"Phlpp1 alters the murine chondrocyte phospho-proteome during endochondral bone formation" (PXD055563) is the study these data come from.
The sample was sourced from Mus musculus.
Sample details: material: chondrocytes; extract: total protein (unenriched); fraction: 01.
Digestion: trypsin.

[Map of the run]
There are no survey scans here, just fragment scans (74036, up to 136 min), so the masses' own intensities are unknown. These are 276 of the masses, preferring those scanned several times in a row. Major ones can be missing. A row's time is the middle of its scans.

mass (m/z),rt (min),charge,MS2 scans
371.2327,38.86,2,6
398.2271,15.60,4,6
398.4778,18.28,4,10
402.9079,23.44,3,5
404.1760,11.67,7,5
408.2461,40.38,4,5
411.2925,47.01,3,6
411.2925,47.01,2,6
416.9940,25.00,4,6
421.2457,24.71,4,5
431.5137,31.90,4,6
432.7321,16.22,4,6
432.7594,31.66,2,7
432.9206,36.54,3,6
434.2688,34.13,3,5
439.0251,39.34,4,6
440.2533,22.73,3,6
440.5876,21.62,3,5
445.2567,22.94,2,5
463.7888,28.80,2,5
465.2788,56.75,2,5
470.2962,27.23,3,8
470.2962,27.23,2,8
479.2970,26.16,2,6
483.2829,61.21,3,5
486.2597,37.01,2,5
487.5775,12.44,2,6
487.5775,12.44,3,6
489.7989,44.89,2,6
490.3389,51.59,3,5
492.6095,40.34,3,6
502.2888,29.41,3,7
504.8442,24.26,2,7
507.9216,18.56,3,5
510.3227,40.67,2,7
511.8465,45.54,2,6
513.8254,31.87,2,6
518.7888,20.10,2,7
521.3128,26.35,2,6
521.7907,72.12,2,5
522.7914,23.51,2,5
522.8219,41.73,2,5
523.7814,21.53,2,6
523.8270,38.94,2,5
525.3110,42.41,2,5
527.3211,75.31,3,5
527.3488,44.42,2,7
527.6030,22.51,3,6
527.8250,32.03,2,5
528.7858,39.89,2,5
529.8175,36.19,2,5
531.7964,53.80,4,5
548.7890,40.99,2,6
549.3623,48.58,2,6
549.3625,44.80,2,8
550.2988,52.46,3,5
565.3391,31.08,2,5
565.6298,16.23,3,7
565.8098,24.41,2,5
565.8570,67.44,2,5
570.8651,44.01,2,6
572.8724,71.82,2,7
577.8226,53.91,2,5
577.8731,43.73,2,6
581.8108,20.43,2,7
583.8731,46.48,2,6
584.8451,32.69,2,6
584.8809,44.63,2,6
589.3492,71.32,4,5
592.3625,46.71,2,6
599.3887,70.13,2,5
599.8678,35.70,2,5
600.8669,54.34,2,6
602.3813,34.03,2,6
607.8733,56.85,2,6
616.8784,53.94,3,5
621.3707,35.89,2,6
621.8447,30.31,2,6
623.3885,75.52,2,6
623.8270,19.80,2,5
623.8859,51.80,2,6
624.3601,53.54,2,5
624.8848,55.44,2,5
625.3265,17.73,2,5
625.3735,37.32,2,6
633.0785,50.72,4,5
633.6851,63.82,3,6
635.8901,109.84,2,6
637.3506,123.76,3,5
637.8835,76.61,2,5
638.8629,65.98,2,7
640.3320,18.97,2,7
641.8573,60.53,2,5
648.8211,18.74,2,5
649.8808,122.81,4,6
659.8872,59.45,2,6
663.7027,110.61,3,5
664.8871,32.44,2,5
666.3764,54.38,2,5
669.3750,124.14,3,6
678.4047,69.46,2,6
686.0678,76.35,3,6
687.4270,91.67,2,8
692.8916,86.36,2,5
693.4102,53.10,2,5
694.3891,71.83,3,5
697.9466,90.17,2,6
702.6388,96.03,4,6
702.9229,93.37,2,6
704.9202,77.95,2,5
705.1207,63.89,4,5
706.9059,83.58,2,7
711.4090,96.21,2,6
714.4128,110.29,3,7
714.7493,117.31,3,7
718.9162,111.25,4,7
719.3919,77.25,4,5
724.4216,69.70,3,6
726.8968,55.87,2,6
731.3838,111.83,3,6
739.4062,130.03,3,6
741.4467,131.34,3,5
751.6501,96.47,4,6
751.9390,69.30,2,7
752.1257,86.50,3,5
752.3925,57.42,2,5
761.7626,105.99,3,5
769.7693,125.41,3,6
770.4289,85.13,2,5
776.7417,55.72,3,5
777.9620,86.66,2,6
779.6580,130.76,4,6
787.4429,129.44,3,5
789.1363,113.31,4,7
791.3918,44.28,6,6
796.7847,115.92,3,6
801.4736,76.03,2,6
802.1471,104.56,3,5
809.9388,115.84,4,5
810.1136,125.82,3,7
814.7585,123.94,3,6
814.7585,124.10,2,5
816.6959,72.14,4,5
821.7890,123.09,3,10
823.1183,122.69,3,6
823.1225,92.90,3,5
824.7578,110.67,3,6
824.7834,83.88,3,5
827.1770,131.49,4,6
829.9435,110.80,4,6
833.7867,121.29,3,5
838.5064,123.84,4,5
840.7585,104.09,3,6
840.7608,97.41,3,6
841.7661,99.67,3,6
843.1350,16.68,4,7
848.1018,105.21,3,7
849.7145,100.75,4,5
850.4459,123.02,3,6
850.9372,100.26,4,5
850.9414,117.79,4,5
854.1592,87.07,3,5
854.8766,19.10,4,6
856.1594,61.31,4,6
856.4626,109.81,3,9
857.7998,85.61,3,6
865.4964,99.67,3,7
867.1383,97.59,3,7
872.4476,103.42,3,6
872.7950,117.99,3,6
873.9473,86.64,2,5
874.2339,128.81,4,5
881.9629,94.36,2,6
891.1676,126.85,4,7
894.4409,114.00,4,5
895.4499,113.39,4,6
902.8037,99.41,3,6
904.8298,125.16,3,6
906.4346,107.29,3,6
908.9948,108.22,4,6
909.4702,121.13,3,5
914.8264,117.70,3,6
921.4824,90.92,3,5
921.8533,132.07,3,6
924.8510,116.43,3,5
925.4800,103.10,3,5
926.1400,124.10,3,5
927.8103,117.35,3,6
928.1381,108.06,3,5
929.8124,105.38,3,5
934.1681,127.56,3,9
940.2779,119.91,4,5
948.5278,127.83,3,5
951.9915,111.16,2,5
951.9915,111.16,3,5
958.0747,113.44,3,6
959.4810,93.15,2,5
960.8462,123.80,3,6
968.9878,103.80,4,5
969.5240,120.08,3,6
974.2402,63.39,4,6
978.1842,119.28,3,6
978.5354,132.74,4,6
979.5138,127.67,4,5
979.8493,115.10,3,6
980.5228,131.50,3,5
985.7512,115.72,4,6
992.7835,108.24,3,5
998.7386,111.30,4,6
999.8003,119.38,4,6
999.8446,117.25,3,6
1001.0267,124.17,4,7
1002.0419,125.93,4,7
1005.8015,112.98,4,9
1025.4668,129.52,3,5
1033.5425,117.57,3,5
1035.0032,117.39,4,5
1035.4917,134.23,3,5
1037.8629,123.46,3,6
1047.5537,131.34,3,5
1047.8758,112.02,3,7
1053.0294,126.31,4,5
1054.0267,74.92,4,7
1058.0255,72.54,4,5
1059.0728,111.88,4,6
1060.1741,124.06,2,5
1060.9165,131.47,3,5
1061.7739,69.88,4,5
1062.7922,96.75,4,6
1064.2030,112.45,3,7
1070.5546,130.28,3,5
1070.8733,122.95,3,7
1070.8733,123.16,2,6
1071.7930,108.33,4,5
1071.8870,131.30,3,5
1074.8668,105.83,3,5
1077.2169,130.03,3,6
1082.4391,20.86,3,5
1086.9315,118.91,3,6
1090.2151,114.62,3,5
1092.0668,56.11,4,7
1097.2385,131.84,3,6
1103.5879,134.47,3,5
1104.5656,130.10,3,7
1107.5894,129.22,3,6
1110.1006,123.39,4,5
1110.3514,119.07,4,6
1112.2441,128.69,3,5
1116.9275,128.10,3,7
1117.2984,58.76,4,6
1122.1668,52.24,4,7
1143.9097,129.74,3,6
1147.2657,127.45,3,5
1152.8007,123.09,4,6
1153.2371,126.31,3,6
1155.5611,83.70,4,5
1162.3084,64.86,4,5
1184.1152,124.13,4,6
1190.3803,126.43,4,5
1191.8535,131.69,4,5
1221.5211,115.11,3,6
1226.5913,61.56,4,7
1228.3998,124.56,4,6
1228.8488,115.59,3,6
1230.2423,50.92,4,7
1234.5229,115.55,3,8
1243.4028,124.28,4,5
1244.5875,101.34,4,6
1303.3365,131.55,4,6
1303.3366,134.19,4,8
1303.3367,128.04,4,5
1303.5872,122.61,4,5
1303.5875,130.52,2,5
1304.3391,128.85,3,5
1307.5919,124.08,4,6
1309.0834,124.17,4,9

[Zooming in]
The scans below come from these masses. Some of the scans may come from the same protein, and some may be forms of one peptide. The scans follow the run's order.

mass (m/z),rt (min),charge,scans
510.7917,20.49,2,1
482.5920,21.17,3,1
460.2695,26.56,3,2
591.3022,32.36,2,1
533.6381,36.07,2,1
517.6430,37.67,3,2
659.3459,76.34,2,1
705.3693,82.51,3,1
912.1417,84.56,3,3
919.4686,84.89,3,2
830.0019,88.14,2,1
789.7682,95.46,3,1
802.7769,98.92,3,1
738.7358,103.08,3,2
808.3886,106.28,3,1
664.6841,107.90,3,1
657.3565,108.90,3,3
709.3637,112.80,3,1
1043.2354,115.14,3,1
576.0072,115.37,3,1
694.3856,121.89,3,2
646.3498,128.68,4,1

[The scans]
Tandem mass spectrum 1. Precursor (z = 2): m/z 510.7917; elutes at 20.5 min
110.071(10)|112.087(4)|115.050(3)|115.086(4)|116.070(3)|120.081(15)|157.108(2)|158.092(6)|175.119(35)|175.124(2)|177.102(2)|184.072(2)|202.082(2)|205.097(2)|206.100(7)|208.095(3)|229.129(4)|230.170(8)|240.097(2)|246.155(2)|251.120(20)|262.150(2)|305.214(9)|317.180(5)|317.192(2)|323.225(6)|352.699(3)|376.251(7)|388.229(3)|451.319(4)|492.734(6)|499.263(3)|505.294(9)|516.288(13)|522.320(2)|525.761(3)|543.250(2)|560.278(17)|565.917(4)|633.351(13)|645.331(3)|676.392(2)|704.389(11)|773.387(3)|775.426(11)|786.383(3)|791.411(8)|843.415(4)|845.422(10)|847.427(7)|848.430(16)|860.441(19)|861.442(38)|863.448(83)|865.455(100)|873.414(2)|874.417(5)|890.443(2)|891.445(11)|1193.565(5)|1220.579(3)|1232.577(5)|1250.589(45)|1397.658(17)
Fragment annotation: immonium R-NH3 112.087, y1-H2O 157.108, y1-NH3 158.092, y1 175.119, y2-NH3 229.129, y2 246.155, intact tag 305.214, y3 317.192, b1 376.251, y4 388.229, y5-NH3 499.263, b2 505.294, y5 516.288, b3 633.351, y6 645.331, a4 676.392, b4 704.389, b5 775.426
Possible identities:
#1 [TMTpro]-AEQAAAR (very strong, 99%)
From: TATA element modulatory factor (Tmf1, B9EKI3)

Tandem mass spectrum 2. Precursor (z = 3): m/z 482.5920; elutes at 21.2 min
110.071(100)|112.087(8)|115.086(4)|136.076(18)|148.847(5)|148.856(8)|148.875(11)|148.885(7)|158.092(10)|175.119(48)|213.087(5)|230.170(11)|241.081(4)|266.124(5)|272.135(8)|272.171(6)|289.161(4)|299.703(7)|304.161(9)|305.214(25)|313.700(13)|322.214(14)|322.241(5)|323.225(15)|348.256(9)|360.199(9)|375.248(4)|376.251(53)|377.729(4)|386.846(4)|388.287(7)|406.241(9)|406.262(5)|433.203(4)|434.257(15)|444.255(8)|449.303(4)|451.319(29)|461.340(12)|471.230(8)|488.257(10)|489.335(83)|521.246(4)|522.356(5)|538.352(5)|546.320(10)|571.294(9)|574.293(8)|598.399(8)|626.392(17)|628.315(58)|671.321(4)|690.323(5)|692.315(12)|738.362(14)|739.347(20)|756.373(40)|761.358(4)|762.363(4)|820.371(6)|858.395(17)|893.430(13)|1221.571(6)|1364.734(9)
Fragment annotation: immonium H 110.071, immonium R-NH3 112.087, y1-NH3 158.092, y1 175.119, HQ internal 266.124, y2-NH3 272.135, y2 289.161, intact tag 305.214, b3^2+ 313.700, a1 348.256, y3 360.199, b1 376.251, b4^2+ 377.729, b5^2+ 406.241, a2 461.340, y4-NH3 471.230, y4 488.257, b2 489.335, y5-CH4SO 571.294, a3 598.399, b3 626.392, y6-CH4SO 628.315, y6 692.315, y7-CH4SO 756.373, y7 820.371, y8-CH4SO 893.430
Possible identities:
#1 [TMTpro]-ALHQGM[Oxidation]QANR (very strong, 99%)
From: Glucose-6-phosphate 1-dehydrogenase X (G6pdx, Q00612)

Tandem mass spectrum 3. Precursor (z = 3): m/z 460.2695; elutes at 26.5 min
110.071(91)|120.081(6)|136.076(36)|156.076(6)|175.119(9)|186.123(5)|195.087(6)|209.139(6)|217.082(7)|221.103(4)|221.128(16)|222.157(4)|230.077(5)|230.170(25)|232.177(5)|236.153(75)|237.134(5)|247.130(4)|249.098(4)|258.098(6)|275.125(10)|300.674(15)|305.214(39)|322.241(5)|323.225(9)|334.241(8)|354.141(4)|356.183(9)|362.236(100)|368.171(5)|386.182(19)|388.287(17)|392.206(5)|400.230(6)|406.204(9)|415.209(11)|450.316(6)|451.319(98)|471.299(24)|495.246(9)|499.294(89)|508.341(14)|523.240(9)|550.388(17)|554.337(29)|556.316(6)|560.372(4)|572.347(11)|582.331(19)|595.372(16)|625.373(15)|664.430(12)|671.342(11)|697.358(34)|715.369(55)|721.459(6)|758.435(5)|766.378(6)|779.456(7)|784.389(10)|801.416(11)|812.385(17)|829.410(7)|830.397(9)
Fragment annotation: immonium H 110.071, TD internal 217.082, DN internal 230.077, b3^2+ 300.674, intact tag 305.214, a1 334.241, HTD internal 354.141, b1 362.236, b5-H2O^2+ 406.204, b5^2+ 415.209, y1 451.319, a2 471.299, b2 499.294, y2 550.388, a3 572.347, b3-H2O 582.331, y3 664.430, b4-H2O 697.358, b4 715.369, y4 779.456, a5 801.416, b5-NH3 812.385, b5 829.410
Possible identities:
#1 [TMTpro]-GHTDNVK[TMTpro] (very strong, 99%)
From: WD repeat-containing protein 48 (Wdr48, Q8BH57)

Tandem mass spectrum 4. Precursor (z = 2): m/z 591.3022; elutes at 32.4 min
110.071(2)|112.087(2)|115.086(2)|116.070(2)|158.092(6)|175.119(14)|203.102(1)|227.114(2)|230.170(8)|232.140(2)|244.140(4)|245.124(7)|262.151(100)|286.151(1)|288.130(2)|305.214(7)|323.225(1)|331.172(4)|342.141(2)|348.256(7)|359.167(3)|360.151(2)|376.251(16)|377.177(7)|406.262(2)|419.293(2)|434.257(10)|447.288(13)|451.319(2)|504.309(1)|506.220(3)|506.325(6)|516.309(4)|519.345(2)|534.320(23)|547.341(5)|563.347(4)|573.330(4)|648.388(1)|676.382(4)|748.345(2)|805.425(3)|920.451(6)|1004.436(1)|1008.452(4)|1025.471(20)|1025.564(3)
Fragment annotation: immonium R-NH3 112.087, y1-NH3 158.092, y1 175.119, y2-H2O 244.140, y2-NH3 245.124, y2 262.151, intact tag 305.214, y3-H2O 359.167, y3-NH3 360.151, y3 377.177, a1 406.262, b1 434.257, y4 506.220, a2 519.345, b2 547.341, a3 648.388, b3 676.382, y6 748.345, b4 805.425, b5 920.451
Possible identities:
#1 [TMTpro]-EIEEN[Deamidated]SR (very strong, 99%)
From: Pyridoxal-dependent decarboxylase domain-containing protein 1 (Pdxdc1, Q99K01)

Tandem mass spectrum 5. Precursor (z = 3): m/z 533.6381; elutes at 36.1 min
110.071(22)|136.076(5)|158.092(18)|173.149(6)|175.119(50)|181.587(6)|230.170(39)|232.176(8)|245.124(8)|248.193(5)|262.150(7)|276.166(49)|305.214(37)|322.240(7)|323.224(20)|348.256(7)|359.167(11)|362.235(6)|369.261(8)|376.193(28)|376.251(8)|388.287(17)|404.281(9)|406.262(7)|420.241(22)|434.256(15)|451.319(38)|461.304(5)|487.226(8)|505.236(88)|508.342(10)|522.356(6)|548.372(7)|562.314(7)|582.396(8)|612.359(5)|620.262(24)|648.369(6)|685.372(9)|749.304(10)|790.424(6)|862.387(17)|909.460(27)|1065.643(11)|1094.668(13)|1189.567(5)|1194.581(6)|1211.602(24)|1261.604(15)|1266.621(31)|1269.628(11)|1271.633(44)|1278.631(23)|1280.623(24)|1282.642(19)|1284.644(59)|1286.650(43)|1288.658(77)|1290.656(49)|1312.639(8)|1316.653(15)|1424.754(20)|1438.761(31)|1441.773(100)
Fragment annotation: y1-NH3 158.092, y1 175.119, y2-NH3 245.124, y2 262.150, intact tag 305.214, y3-NH3 359.167, b1^2+ 369.261, y3 376.193, y4-H2O 487.226, y4 505.236, b5^2+ 612.359, y5 620.262, y6 749.304, y7 862.387, b4 1094.668
Possible identities:
#1 [TMTpro]-K[TMTpro]LEDENSR (very strong, 99%)
From: TATA element modulatory factor (Tmf1, B9EKI3)

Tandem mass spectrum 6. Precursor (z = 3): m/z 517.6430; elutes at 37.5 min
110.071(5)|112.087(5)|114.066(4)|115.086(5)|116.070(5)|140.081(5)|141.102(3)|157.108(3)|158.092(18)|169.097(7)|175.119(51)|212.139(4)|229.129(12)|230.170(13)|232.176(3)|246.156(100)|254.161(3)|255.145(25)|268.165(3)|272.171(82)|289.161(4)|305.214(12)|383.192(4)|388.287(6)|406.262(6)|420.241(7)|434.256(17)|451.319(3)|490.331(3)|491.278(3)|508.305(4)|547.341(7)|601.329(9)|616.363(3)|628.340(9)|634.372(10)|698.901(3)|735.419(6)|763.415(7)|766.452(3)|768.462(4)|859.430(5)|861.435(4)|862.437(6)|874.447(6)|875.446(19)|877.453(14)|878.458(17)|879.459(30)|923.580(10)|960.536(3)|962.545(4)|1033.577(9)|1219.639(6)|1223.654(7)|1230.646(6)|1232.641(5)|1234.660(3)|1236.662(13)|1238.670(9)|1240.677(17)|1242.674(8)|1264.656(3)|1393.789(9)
Fragment annotation: immonium R-NH3 112.087, y1-H2O 157.108, y1-NH3 158.092, y1 175.119, y2-NH3 229.129, y2 246.156, PAV internal 268.165, intact tag 305.214, PAVD internal 383.192, a1 406.262, b1 434.256, b2 491.278, y6 628.340, b3 923.580
Possible identities:
#1 [TMTpro]-EGK[TMTpro]PAVDAR (very strong, 99%)
From: Integrin-linked kinase-associated serine/threonine phosphatase 2C (Ilkap, Q8R0F6)

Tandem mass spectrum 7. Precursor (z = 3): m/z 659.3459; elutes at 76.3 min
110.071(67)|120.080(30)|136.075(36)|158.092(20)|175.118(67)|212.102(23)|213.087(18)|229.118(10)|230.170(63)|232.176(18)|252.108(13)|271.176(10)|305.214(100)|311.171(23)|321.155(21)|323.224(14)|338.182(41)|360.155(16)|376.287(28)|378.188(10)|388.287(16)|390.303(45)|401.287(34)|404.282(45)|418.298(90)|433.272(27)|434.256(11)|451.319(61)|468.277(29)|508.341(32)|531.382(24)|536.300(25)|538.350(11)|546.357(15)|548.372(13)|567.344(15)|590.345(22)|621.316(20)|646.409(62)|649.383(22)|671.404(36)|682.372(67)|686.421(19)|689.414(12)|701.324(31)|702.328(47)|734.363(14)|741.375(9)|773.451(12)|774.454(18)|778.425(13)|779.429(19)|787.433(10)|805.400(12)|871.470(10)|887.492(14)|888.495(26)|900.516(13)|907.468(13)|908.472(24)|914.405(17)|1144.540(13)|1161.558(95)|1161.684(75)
Fragment annotation: immonium H 110.071, immonium Y 136.075, y1-NH3 158.092, y1 175.118, y2-NH3 271.176, intact tag 305.214, y3 401.287, b1 468.277, b2 567.344, b3 682.372, y6 686.421, y7 773.451, y7 isotope 774.454, b4 779.429, y8 887.492, y8 isotope 888.495
Possible identities:
#1 [TMTpro]-YVDPGN[Deamidated]HNSGIDLLR via the M+1 peak (strong, 85%)
From: Claudin domain-containing protein 1 (Cldnd1, Q9CQX5)

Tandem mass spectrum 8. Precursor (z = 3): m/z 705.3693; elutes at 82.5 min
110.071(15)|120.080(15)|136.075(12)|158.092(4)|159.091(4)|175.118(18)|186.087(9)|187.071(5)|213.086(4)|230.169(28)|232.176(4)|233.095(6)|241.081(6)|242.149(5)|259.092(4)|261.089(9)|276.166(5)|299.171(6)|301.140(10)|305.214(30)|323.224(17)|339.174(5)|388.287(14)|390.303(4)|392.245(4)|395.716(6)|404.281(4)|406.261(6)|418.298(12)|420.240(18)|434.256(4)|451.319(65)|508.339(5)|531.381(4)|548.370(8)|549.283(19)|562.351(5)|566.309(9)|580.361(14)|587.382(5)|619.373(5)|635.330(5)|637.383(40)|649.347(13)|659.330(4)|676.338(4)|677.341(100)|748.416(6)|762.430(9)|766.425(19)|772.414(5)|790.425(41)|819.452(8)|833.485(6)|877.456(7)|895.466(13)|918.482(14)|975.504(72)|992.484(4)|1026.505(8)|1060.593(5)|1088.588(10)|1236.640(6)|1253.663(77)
Fragment annotation: QG-CO internal 158.092, QG internal 186.087, EG internal 187.071, ME-CO internal 233.095, EE-H2O internal 241.081, QI internal 242.149, EE internal 259.092, ME internal 261.089, IQG internal 299.171, intact tag 305.214, a1 392.245, b1 420.240, y1 451.319, b2 549.283, y2-H2O 562.351, y2 580.361, y3-H2O 619.373, y3 637.383, a3 649.347, b3-H2O 659.330, b3 677.341, y4-H2O 748.416, a4 762.430, y4 766.425, b4-H2O 772.414, b4 790.425, y5-H2O 877.456, y5 895.466, b5 918.482, b6 975.504, y6 1026.505, a7 1060.593, b7 1088.588
Possible identities:
#1 [TMTpro]-DEQIQGLMEEGEK[TMTpro] (very strong, 99%)
From: TATA element modulatory factor (Tmf1, B9EKI3)

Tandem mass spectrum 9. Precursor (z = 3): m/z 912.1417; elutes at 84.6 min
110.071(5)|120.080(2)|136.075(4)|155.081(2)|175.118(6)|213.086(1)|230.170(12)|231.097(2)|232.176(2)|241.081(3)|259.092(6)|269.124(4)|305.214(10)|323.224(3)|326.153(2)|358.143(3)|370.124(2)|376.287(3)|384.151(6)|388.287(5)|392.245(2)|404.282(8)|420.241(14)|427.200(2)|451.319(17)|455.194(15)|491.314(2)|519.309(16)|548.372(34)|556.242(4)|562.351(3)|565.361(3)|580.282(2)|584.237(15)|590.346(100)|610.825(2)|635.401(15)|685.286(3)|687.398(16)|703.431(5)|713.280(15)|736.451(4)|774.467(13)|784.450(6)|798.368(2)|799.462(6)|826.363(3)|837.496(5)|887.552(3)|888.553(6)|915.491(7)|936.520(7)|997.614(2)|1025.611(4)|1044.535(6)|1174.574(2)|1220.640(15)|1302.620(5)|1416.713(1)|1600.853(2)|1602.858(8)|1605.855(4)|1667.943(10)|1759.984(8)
Fragment annotation: PG internal 155.081, EE-CO internal 231.097, EE-H2O internal 241.081, EE internal 259.092, PGN internal 269.124, intact tag 305.214, PPM internal 326.153, PME internal 358.143, PGND internal 384.151, a1 392.245, b1 420.241, y1 451.319, PPME internal 455.194, a2 491.314, b2 519.309, y2 548.372, a3 562.351, PPMEE internal 584.237, b3 590.346, y9^2+ 610.825, y3 635.401, b4 687.398, PPMEEE internal 713.280, y4 736.451, b5 784.450, y5 837.496, b6 915.491, b7 1044.535, y9 1220.640, b9 1302.620
Possible identities:
#1 [TMTpro]-DVAPPMEEEIVPGNDTTSPK[TMTpro] (very strong, 99%)
From: Microtubule-associated protein 4 (Map4, P27546)

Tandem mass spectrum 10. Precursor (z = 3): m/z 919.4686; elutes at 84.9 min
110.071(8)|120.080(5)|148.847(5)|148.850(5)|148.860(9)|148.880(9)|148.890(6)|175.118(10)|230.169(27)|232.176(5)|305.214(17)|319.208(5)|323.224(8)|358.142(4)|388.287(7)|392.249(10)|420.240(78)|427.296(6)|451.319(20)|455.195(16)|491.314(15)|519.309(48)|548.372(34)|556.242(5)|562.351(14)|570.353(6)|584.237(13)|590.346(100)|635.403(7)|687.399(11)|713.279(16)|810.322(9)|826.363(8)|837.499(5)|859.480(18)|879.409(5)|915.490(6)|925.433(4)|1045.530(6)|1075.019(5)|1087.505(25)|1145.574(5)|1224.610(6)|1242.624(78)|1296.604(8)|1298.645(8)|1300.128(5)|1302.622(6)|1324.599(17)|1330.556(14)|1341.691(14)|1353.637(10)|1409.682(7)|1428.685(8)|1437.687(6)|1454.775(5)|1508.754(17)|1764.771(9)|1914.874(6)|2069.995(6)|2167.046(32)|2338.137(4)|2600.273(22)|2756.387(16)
Relative to scan 9, the neutral mass is about 21.98 Da heavier. Shared peaks include scan 9's b3, b4, b6, b9, y1, y2, y3 and y5. Shifted by that mass: that scan's y9 to 1242.624.
Fragment annotation: intact tag 305.214, PME internal 358.142, a1 392.249, b1 420.240, y1 451.319, PPME internal 455.195, a2 491.314, b2 519.309, y2 548.372, a3 562.351, PPMEE internal 584.237, b3 590.346, y3 635.403, b4 687.399, PPMEEE internal 713.279, y5 837.499, b6 915.490, y17-H2O^2+ 1075.019, y8 1145.574, y9-H2O 1224.610, y9 1242.624, b9 1302.622, y10 1341.691, y11 1454.775, y16 2069.995, y17 2167.046, parent 2756.387
Possible identities:
#1 [TMTpro]-DVAPPMEEEIVPGNDTTSPK[TMTpro] with a sodium ion in place of a proton (+21.982 Da); the site is not settled (strong, 90%)
From: Microtubule-associated protein 4 (Map4, P27546)

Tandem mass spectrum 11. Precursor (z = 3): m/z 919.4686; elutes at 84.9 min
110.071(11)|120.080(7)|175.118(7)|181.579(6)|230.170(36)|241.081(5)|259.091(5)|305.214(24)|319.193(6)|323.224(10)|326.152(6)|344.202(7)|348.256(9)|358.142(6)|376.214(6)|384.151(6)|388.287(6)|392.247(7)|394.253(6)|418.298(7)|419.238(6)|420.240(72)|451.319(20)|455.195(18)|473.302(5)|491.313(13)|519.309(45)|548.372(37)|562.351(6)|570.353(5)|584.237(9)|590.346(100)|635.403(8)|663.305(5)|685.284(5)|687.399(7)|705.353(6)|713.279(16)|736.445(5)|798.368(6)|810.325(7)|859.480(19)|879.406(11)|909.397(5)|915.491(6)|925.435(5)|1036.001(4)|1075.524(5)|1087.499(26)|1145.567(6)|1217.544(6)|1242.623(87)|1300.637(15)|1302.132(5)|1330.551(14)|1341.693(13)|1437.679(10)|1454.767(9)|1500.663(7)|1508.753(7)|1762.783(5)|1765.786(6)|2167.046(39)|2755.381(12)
The same precursor as scan 10 and at about the same time. Shared peaks include scan 10's y1, y2, y3, y8, y9, y10, y11 and y17.
Fragment annotation: EE-H2O internal 241.081, EE internal 259.091, intact tag 305.214, PPM internal 326.152, PME internal 358.142, a1 392.247, b1 420.240, y1 451.319, PPME internal 455.195, a2 491.313, b2 519.309, y2 548.372, a3 562.351, PPMEE internal 584.237, b3 590.346, y3 635.403, b4 687.399, PPMEEE internal 713.279, y4 736.445, b6 915.491, y8 1145.567, y9 1242.623, y10 1341.693, y11 1454.767, y17 2167.046
Possible identities:
#1 [TMTpro]-DVAPPMEEEIVPGNDTTSPK[TMTpro] + a sodium ion in place of a proton (+21.982 Da) (site open) (strong, 90%)
From: Microtubule-associated protein 4 (Map4, P27546)

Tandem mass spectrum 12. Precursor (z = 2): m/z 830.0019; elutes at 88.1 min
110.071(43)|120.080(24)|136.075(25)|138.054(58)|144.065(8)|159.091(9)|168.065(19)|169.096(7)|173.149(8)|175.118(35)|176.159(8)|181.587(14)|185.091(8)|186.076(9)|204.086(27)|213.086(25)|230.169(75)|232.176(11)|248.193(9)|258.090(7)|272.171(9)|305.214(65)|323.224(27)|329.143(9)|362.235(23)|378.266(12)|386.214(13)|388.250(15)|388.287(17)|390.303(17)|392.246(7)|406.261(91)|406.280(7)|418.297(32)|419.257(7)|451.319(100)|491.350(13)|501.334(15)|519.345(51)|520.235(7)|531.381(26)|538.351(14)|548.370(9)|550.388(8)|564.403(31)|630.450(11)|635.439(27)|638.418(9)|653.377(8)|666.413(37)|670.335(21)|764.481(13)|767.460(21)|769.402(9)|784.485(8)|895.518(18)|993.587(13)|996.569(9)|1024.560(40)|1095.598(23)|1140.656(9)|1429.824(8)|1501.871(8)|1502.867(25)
Fragment annotation: immonium F 120.080, intact tag 305.214, QEA internal 329.143, a1 378.266, b1 406.261, y1 451.319, a2 491.350, b2-H2O 501.334, b2 519.345, y2 564.403, y3 635.439, a3 638.418, b3 666.413, y4 764.481, b4 767.460, b5 895.518, y6 993.587, a6 996.569, b6 1024.560, b7 1095.598, y7 1140.656
Possible identities:
#1 [TMTpro]-TIFTQEALK[TMTpro] (very strong, 99%)
From: TATA element modulatory factor (Tmf1, B9EKI3)

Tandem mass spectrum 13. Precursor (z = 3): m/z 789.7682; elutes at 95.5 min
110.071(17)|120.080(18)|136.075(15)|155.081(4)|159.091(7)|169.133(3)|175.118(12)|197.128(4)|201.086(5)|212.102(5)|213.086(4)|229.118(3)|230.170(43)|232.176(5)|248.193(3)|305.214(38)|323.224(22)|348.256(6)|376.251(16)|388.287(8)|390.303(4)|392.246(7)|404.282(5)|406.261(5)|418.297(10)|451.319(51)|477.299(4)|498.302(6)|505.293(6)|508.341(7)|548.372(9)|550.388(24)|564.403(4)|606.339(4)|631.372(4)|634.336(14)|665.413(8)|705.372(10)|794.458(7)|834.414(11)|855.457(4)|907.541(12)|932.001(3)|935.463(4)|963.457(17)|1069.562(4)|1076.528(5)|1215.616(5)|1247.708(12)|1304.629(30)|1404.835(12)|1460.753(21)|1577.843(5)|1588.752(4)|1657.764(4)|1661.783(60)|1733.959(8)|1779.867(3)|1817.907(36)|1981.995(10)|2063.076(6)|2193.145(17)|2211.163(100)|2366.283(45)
Fragment annotation: intact tag 305.214, a1 348.256, b1 376.251, y1 451.319, a2 477.299, LRLD internal 498.302, b2 505.293, y2 550.388, a3 606.339, b3 634.336, y3 665.413, b4 705.372, y4 794.458, b5 834.414, y5 907.541, y13^2+ 932.001, a6 935.463, b6 963.457, b8-NH3 1215.616, y9 1404.835, b10 1460.753, y12 1733.959, b13 1817.907
Possible identities:
#1 [TMTpro]-AEEAEELRLDLEDVK[TMTpro] (very strong, 99%)
From: TATA element modulatory factor (Tmf1, B9EKI3)

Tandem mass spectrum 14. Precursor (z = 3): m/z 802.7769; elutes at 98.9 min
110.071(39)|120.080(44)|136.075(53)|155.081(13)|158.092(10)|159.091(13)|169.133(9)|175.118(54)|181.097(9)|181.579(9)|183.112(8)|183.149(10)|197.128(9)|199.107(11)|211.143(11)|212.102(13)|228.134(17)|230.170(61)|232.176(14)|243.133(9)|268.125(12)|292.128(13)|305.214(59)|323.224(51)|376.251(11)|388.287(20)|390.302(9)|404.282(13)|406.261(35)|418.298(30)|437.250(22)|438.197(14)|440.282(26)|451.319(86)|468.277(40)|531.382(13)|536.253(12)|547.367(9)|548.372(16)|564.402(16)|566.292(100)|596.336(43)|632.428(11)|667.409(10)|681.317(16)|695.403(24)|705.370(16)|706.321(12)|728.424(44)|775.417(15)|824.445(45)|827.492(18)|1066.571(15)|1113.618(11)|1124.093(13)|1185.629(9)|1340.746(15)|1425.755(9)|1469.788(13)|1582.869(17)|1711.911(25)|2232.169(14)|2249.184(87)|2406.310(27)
Fragment annotation: immonium Y 136.075, y1-NH3 158.092, y1 175.118, intact tag 305.214, y3 437.250, a1 440.282, b1 468.277, y4 566.292, b2 596.336, a3 667.409, y5 681.317, b3 695.403, b4 824.445, b6 1066.571, y6 1113.618, y8 1340.746, y9 1469.788, y10 1582.869, y11 1711.911, parent 2406.310
Possible identities:
#1 [TMTpro]-YQVELENLK[TMTpro]DEYVR (very strong, 99%)
From: TATA element modulatory factor (Tmf1, B9EKI3)

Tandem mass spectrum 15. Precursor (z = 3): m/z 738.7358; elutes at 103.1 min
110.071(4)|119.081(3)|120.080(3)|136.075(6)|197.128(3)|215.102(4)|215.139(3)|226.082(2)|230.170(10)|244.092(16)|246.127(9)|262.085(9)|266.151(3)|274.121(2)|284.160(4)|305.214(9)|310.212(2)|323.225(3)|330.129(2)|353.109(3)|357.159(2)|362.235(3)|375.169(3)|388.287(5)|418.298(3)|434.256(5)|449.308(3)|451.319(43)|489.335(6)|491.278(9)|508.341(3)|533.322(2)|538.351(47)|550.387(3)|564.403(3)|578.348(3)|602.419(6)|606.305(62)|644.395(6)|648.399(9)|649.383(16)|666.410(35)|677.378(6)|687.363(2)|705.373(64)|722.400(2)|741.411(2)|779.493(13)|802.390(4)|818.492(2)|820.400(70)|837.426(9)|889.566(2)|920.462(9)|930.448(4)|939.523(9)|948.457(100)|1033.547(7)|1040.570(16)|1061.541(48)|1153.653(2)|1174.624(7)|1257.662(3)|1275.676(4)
Fragment annotation: IT-H2O internal 197.128, DV internal 215.102, IT internal 215.139, DQ internal 244.092, C[Carbamidomethyl]I-CO internal 246.127, TC[Carbamidomethyl] internal 262.085, C[Carbamidomethyl]I internal 274.121, intact tag 305.214, DVD internal 330.129, ITC[Carbamidomethyl]-H2O internal 357.159, b1 362.235, ITC[Carbamidomethyl] internal 375.169, y1 451.319, b2 491.278, y2 538.351, b3 606.305, y3-H2O 648.399, y3-NH3 649.383, y3 666.410, a4 677.378, b4-H2O 687.363, b4 705.373, y4 779.493, b5-H2O 802.390, b5 820.400, a6 920.462, b6-H2O 930.448, y5 939.523, b6 948.457, a7 1033.547, y6 1040.570, b7 1061.541, y7 1153.653, b8 1174.624, b9-H2O 1257.662, b9 1275.676
Possible identities:
#1 [TMTpro]-GEDVDQLITC[Carbamidomethyl]IQSK[TMTpro] (very strong, 99%)
From: Pyridoxal-dependent decarboxylase domain-containing protein 1 (Pdxdc1, Q99K01)

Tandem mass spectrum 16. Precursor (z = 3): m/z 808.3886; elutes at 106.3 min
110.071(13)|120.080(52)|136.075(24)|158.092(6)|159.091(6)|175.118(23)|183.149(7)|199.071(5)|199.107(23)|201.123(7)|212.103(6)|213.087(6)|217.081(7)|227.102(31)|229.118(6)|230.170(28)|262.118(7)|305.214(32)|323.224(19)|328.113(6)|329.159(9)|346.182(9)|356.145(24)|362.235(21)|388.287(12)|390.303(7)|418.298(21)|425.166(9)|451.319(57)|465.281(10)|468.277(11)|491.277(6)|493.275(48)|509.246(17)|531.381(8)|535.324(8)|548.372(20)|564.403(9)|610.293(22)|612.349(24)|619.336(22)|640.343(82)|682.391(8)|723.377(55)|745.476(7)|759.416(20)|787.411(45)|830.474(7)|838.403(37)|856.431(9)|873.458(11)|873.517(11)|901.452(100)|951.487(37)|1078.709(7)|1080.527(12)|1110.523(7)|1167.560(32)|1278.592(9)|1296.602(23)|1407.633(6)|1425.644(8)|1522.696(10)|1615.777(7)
Fragment annotation: immonium F 120.080, immonium Y 136.075, y1-NH3 158.092, y1 175.118, ES-H2O internal 199.071, PE-CO internal 199.107, LD-CO internal 201.123, NP internal 212.103, ES internal 217.081, PE internal 227.102, LD internal 229.118, FN internal 262.118, intact tag 305.214, y3-NH3 329.159, y3 346.182, PEE internal 356.145, b1 362.235, a2 465.281, b2 493.275, y4 509.246, y5 610.293, a3 612.349, b3 640.343, y6 723.377, a4 759.416, b4 787.411, y7 838.403, a5 873.458, b5 901.452, y8 951.487, y9 1080.527, b7-NH3 1110.523, y10 1167.560, y11-H2O 1278.592, y11 1296.602, y12-H2O 1407.633, y12 1425.644, y13 1522.696
Possible identities:
#1 [TMTpro]-GMFFNPEESELDLTYGNR (very strong, 99%)
From: Glucose-6-phosphate 1-dehydrogenase X (G6pdx, Q00612)

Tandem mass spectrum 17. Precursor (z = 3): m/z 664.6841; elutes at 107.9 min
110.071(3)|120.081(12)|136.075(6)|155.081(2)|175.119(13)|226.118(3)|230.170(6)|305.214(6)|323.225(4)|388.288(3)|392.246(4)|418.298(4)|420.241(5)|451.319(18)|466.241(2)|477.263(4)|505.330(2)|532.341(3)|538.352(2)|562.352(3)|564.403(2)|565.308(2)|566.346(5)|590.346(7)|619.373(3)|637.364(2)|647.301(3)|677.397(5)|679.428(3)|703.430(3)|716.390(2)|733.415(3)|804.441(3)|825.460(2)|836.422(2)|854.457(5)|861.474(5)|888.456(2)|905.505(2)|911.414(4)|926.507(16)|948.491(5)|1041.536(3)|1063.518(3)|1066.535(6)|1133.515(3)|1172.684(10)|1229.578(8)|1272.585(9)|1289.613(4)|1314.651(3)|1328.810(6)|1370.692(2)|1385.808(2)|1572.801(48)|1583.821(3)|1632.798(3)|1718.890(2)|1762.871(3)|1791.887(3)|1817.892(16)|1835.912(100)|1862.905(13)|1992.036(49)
Fragment annotation: immonium F 120.081, immonium Y 136.075, y1 175.119, intact tag 305.214, a1 392.246, b1 420.241, y4 466.241, b2 477.263, a3 562.352, y5 565.308, b3 590.346, b4 703.430, y7 825.460, y8 926.507, y9 1041.536, b7 1066.535, y11-NH3 1272.585, y11 1289.613, b9 1314.651, y14 1572.801, b12 1583.821, parent 1992.036
Possible identities:
#1 [TMTpro]-DGLLPEDTFIVGYAR with a sodium ion in place of a proton (+21.982 Da) (unlocalised) (strong, 90%)
From: Glucose-6-phosphate 1-dehydrogenase X (G6pdx, Q00612)

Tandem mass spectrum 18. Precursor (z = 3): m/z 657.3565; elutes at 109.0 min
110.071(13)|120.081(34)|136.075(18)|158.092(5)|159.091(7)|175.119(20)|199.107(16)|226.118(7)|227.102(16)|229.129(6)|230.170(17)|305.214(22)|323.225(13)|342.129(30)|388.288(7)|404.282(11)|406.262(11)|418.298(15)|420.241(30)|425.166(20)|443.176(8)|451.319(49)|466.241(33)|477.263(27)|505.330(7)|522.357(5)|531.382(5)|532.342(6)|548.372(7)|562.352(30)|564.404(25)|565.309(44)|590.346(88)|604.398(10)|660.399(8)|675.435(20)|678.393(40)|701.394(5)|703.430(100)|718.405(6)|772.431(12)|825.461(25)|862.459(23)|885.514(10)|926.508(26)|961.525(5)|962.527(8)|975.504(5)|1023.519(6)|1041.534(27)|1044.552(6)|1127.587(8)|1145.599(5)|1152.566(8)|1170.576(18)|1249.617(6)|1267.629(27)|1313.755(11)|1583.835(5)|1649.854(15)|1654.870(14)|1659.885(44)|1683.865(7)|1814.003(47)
Compared with scan 17, this peptide measures about 21.98 Da lighter. Recurring here: that scan's b3, b4, y1, y4, y5, y7, y8 and y9. Moved by the same mass: that scan's b7 to 1044.552, y11 to 1267.629.
Fragment annotation: immonium F 120.081, immonium Y 136.075, y1-NH3 158.092, y1 175.119, PE-CO internal 199.107, PE internal 227.102, y2-NH3 229.129, intact tag 305.214, PED internal 342.129, b1 420.241, PEDT internal 443.176, y4 466.241, b2 477.263, a3 562.352, y5 565.309, b3 590.346, a4 675.435, y6 678.393, b4 703.430, y7 825.461, y8 926.508, y9-H2O 1023.519, y9 1041.534, b7 1044.552, b8-H2O 1127.587, b8 1145.599, y10-H2O 1152.566, y10 1170.576, y11-H2O 1249.617, y11 1267.629
Possible identities:
#1 [TMTpro]-DGLLPEDTFIVGYAR (very strong, 99%)
From: Glucose-6-phosphate 1-dehydrogenase X (G6pdx, Q00612)

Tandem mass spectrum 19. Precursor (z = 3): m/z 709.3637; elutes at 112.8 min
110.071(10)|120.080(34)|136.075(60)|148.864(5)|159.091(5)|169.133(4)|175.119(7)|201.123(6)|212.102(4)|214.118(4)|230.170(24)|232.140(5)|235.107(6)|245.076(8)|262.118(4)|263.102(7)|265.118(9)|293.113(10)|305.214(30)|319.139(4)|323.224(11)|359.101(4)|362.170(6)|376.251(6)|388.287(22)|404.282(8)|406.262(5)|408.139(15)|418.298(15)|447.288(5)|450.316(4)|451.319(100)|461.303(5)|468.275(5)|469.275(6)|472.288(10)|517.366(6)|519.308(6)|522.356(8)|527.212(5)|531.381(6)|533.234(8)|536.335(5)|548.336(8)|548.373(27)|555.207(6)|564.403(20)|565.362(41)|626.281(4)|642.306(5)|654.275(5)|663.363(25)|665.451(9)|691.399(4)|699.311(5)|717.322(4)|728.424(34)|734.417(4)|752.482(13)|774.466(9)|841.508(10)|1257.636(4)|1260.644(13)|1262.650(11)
Fragment annotation: immonium F 120.080, immonium Y 136.075, NV internal 214.118, DF-CO internal 235.107, ED internal 245.076, FN internal 262.118, DF internal 263.102, a2 265.118, b2 293.113, intact tag 305.214, GFN internal 319.139, DFV internal 362.170, b3 408.139, y1 451.319, a4 527.212, y2-NH3 548.336, b4 555.207, y2 565.362, a5 626.281, b5 654.275, y3 728.424, y4 841.508
Possible identities:
#1 YEDFVVDGFNVLYNK[TMTpro] (very strong, 99%)
From: Pyridoxal-dependent decarboxylase domain-containing protein 1 (Pdxdc1, Q99K01)

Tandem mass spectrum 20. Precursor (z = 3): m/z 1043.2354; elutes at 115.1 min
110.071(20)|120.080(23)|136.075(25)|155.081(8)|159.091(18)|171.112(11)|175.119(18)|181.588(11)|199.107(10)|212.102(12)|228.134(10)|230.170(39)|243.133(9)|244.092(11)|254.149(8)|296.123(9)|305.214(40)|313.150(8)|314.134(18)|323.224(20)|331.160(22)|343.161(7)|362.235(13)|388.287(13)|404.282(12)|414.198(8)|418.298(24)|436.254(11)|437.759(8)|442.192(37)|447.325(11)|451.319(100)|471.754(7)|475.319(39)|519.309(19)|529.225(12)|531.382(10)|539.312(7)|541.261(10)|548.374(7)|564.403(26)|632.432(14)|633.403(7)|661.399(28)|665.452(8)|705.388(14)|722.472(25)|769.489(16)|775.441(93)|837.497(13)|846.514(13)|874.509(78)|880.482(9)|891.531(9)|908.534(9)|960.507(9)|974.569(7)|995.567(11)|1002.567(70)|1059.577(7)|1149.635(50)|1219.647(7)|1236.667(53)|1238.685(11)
Fragment annotation: immonium F 120.080, immonium W 159.091, PT-CO internal 171.112, PT internal 199.107, VQ internal 228.134, DQ internal 244.092, PTD-H2O internal 296.123, intact tag 305.214, PTD internal 314.134, ATAS internal 331.160, DQV internal 343.161, b1 362.235, PTDQ internal 442.192, a2 447.325, y1 451.319, b2 475.319, PTDQV internal 541.261, y2 564.403, a3 633.403, b3 661.399, y3 665.452, y4 722.472, b4 775.441, y5 837.497, a5 846.514, b5 874.509, y6 908.534, a6 974.569, y7 995.567, b6 1002.567, b7 1149.635, b8-NH3 1219.647, b8 1236.667, y10 1238.685
Possible identities:
#1 [TMTpro]-GLWNVQFSPTDQVLATASADGTIK[TMTpro] (very strong, 99%)
From: Transducin beta-like protein 3 (Tbl3, Q8C4J7)

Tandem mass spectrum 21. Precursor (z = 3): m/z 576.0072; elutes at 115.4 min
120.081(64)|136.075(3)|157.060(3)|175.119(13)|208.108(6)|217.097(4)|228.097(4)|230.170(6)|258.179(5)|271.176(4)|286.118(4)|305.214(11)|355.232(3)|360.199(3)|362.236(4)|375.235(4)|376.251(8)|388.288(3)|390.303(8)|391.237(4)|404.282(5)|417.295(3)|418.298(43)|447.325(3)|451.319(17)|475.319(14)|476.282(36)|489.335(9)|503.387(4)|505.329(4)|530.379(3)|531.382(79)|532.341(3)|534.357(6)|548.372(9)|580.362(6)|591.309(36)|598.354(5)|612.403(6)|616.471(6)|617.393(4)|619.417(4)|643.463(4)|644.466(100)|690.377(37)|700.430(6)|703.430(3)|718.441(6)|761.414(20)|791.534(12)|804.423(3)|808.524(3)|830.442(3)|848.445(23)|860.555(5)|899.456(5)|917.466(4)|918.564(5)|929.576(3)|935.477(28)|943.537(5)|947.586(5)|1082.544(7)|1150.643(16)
Fragment annotation: immonium F 120.081, y1 175.119, y2-NH3 271.176, intact tag 305.214, y3 375.235, a1 390.303, b1 418.298, y4 476.282, a2 503.387, b2 531.382, y5 591.309, a3 616.471, b3 644.466, y6 690.377, y7 761.414, b4 791.534, y8-H2O 830.442, y8 848.445, b5-H2O 860.555, y9-H2O 917.466, y9 935.477, b6-H2O 947.586, y10 1082.544
Possible identities:
#1 [TMTpro]-LLLFSSAVDTSIR (very strong, 99%)
From: Transducin beta-like protein 3 (Tbl3, Q8C4J7)

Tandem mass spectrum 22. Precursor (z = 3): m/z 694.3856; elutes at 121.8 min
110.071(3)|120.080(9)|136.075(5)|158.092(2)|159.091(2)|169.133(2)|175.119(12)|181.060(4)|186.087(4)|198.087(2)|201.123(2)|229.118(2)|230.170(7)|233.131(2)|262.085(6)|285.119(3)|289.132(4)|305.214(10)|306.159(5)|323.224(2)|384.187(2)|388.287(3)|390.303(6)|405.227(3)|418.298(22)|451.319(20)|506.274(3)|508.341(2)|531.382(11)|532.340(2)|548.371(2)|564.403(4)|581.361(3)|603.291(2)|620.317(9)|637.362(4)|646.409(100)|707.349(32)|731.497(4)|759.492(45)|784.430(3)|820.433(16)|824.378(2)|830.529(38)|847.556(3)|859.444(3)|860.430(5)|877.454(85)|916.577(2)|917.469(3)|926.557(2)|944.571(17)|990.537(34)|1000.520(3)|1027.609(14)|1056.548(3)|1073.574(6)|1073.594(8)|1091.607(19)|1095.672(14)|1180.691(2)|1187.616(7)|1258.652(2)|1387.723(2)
Fragment annotation: y1-NH3 158.092, y1 175.119, AN internal 186.087, LS internal 201.123, LD internal 229.118, NM[Oxidation] internal 262.085, y2-NH3 289.132, intact tag 305.214, y2 306.159, a1 390.303, y3 405.227, b1 418.298, y4 506.274, b2 531.382, y5-NH3 603.291, y5 620.317, b3 646.409, y6 707.349, a4 731.497, b4 759.492, y7 820.433, b5 830.529, y8-H2O 859.444, y8-NH3 860.430, y8 877.454, a6 916.577, b6-H2O 926.557, b6 944.571, y9 990.537, b7-CH4SO 1027.609, y10-CH4SO 1073.574, b7-H2O 1073.594, b7 1091.607, y11-CH4SO 1187.616, y12-CH4SO 1258.652
Possible identities:
#1 [TMTpro]-ILDIANM[Oxidation]LGLSNTVMR (very strong, 99%)
From: Golgi SNAP receptor complex member 2 (Gosr2, O35166)

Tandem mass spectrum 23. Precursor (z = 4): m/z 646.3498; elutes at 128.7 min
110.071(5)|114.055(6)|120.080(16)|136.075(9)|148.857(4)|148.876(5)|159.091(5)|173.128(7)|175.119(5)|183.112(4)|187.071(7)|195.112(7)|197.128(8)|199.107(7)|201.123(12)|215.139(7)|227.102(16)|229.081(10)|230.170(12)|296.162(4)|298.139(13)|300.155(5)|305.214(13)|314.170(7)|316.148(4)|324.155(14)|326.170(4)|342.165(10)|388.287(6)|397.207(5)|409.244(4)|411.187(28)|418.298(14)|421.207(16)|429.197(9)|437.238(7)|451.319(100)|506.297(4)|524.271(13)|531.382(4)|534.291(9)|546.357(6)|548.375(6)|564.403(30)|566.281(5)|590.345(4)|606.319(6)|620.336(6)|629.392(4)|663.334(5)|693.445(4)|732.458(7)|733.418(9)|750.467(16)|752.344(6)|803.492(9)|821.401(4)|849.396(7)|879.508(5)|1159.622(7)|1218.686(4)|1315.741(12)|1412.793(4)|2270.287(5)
Fragment annotation: b1 114.055, LS-CO internal 173.128, LS-H2O internal 183.112, DA internal 187.071, PP internal 195.112, LT-H2O internal 197.128, EP-CO internal 199.107, LS internal 201.123, LT internal 215.139, EP internal 227.102, b2 229.081, DLS-H2O internal 298.139, DAL internal 300.155, intact tag 305.214, a3 314.170, DLS internal 316.148, b3-H2O 324.155, b3 342.165, b4-H2O 411.187, EPPP internal 421.207, b4 429.197, PPEI internal 437.238, y1 451.319, b5-H2O 524.271, PPPEI internal 534.291, y2 564.403, PPEIE internal 566.281, PPPEIE internal 663.334, y3 693.445, y4-H2O 732.458, y4 750.467, y5 879.508, y8 1218.686, y9 1315.741, y10 1412.793
Possible identities:
#1 [Acetyl]-ADLSLVDALTEPPPEIEGEIK[TMTpro] (very strong, 99%)
From: Microtubule-associated protein 4 (Map4, P27546)

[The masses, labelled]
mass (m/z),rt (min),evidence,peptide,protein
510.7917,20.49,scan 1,[TMTpro]-AEQAAAR,Tmf1
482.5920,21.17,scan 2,[TMTpro]-ALHQGM[Oxidation]QANR,G6pdx
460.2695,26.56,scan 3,[TMTpro]-GHTDNVK[TMTpro],Wdr48
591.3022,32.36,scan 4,[TMTpro]-EIEEN[Deamidated]SR,Pdxdc1
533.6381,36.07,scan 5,[TMTpro]-K[TMTpro]LEDENSR,Tmf1
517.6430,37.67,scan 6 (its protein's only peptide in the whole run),[TMTpro]-EGK[TMTpro]PAVDAR,Ilkap (rests on one peptide)
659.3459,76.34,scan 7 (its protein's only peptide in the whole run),[TMTpro]-YVDPGN[Deamidated]HNSGIDLLR via the M+1 peak,Cldnd1 (rests on one peptide)
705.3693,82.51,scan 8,[TMTpro]-DEQIQGLMEEGEK[TMTpro],Tmf1
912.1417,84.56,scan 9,[TMTpro]-DVAPPMEEEIVPGNDTTSPK[TMTpro],Map4
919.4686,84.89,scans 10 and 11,"[TMTpro]-DVAPPMEEEIVPGNDTTSPK[TMTpro], carrying a sodium ion in place of a proton (+21.982 Da) at an undetermined site",Map4
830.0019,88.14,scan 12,[TMTpro]-TIFTQEALK[TMTpro],Tmf1
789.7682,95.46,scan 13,[TMTpro]-AEEAEELRLDLEDVK[TMTpro],Tmf1
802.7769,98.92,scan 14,[TMTpro]-YQVELENLK[TMTpro]DEYVR,Tmf1
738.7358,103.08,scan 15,[TMTpro]-GEDVDQLITC[Carbamidomethyl]IQSK[TMTpro],Pdxdc1
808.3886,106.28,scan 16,[TMTpro]-GMFFNPEESELDLTYGNR,G6pdx
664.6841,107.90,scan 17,"[TMTpro]-DGLLPEDTFIVGYAR plus a sodium ion in place of a proton (+21.982 Da), site not determined",G6pdx
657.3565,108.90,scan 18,[TMTpro]-DGLLPEDTFIVGYAR,G6pdx
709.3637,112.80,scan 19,YEDFVVDGFNVLYNK[TMTpro],Pdxdc1
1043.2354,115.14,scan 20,[TMTpro]-GLWNVQFSPTDQVLATASADGTIK[TMTpro],Tbl3
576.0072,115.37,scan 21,[TMTpro]-LLLFSSAVDTSIR,Tbl3
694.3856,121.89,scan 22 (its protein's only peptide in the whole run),[TMTpro]-ILDIANM[Oxidation]LGLSNTVMR,Gosr2 (rests on one peptide)
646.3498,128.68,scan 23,[Acetyl]-ADLSLVDALTEPPPEIEGEIK[TMTpro],Map4

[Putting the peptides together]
- Scans 1, 5, 8, 12, 13 and 14: 6 peptides of TATA element modulatory factor (Tmf1, B9EKI3). These scans cover residues 550-562, 726-732, 856-877, 907-915 and 1061-1075 of its 1091 residues.
- Scans 2, 16, 17 and 18: 3 peptides of Glucose-6-phosphate 1-dehydrogenase X (G6pdx, Q00612). These scans cover residues 58-72, 127-136 and 410-427 of its 515 residues.
- Scans 4, 15 and 19: 3 peptides of Pyridoxal-dependent decarboxylase domain-containing protein 1 (Pdxdc1, Q99K01). These scans cover residues 158-172, 472-485 and 598-604 of its 787 residues.
- Scans 9, 10, 11 and 23: 2 peptides of Microtubule-associated protein 4 (Map4, P27546). These scans cover residues 2-22 and 328-347 of its 1125 residues.
- Scans 20 and 21: 2 peptides of Transducin beta-like protein 3 (Tbl3, Q8C4J7). These scans cover residues 166-178 and 523-546 of its 801 residues.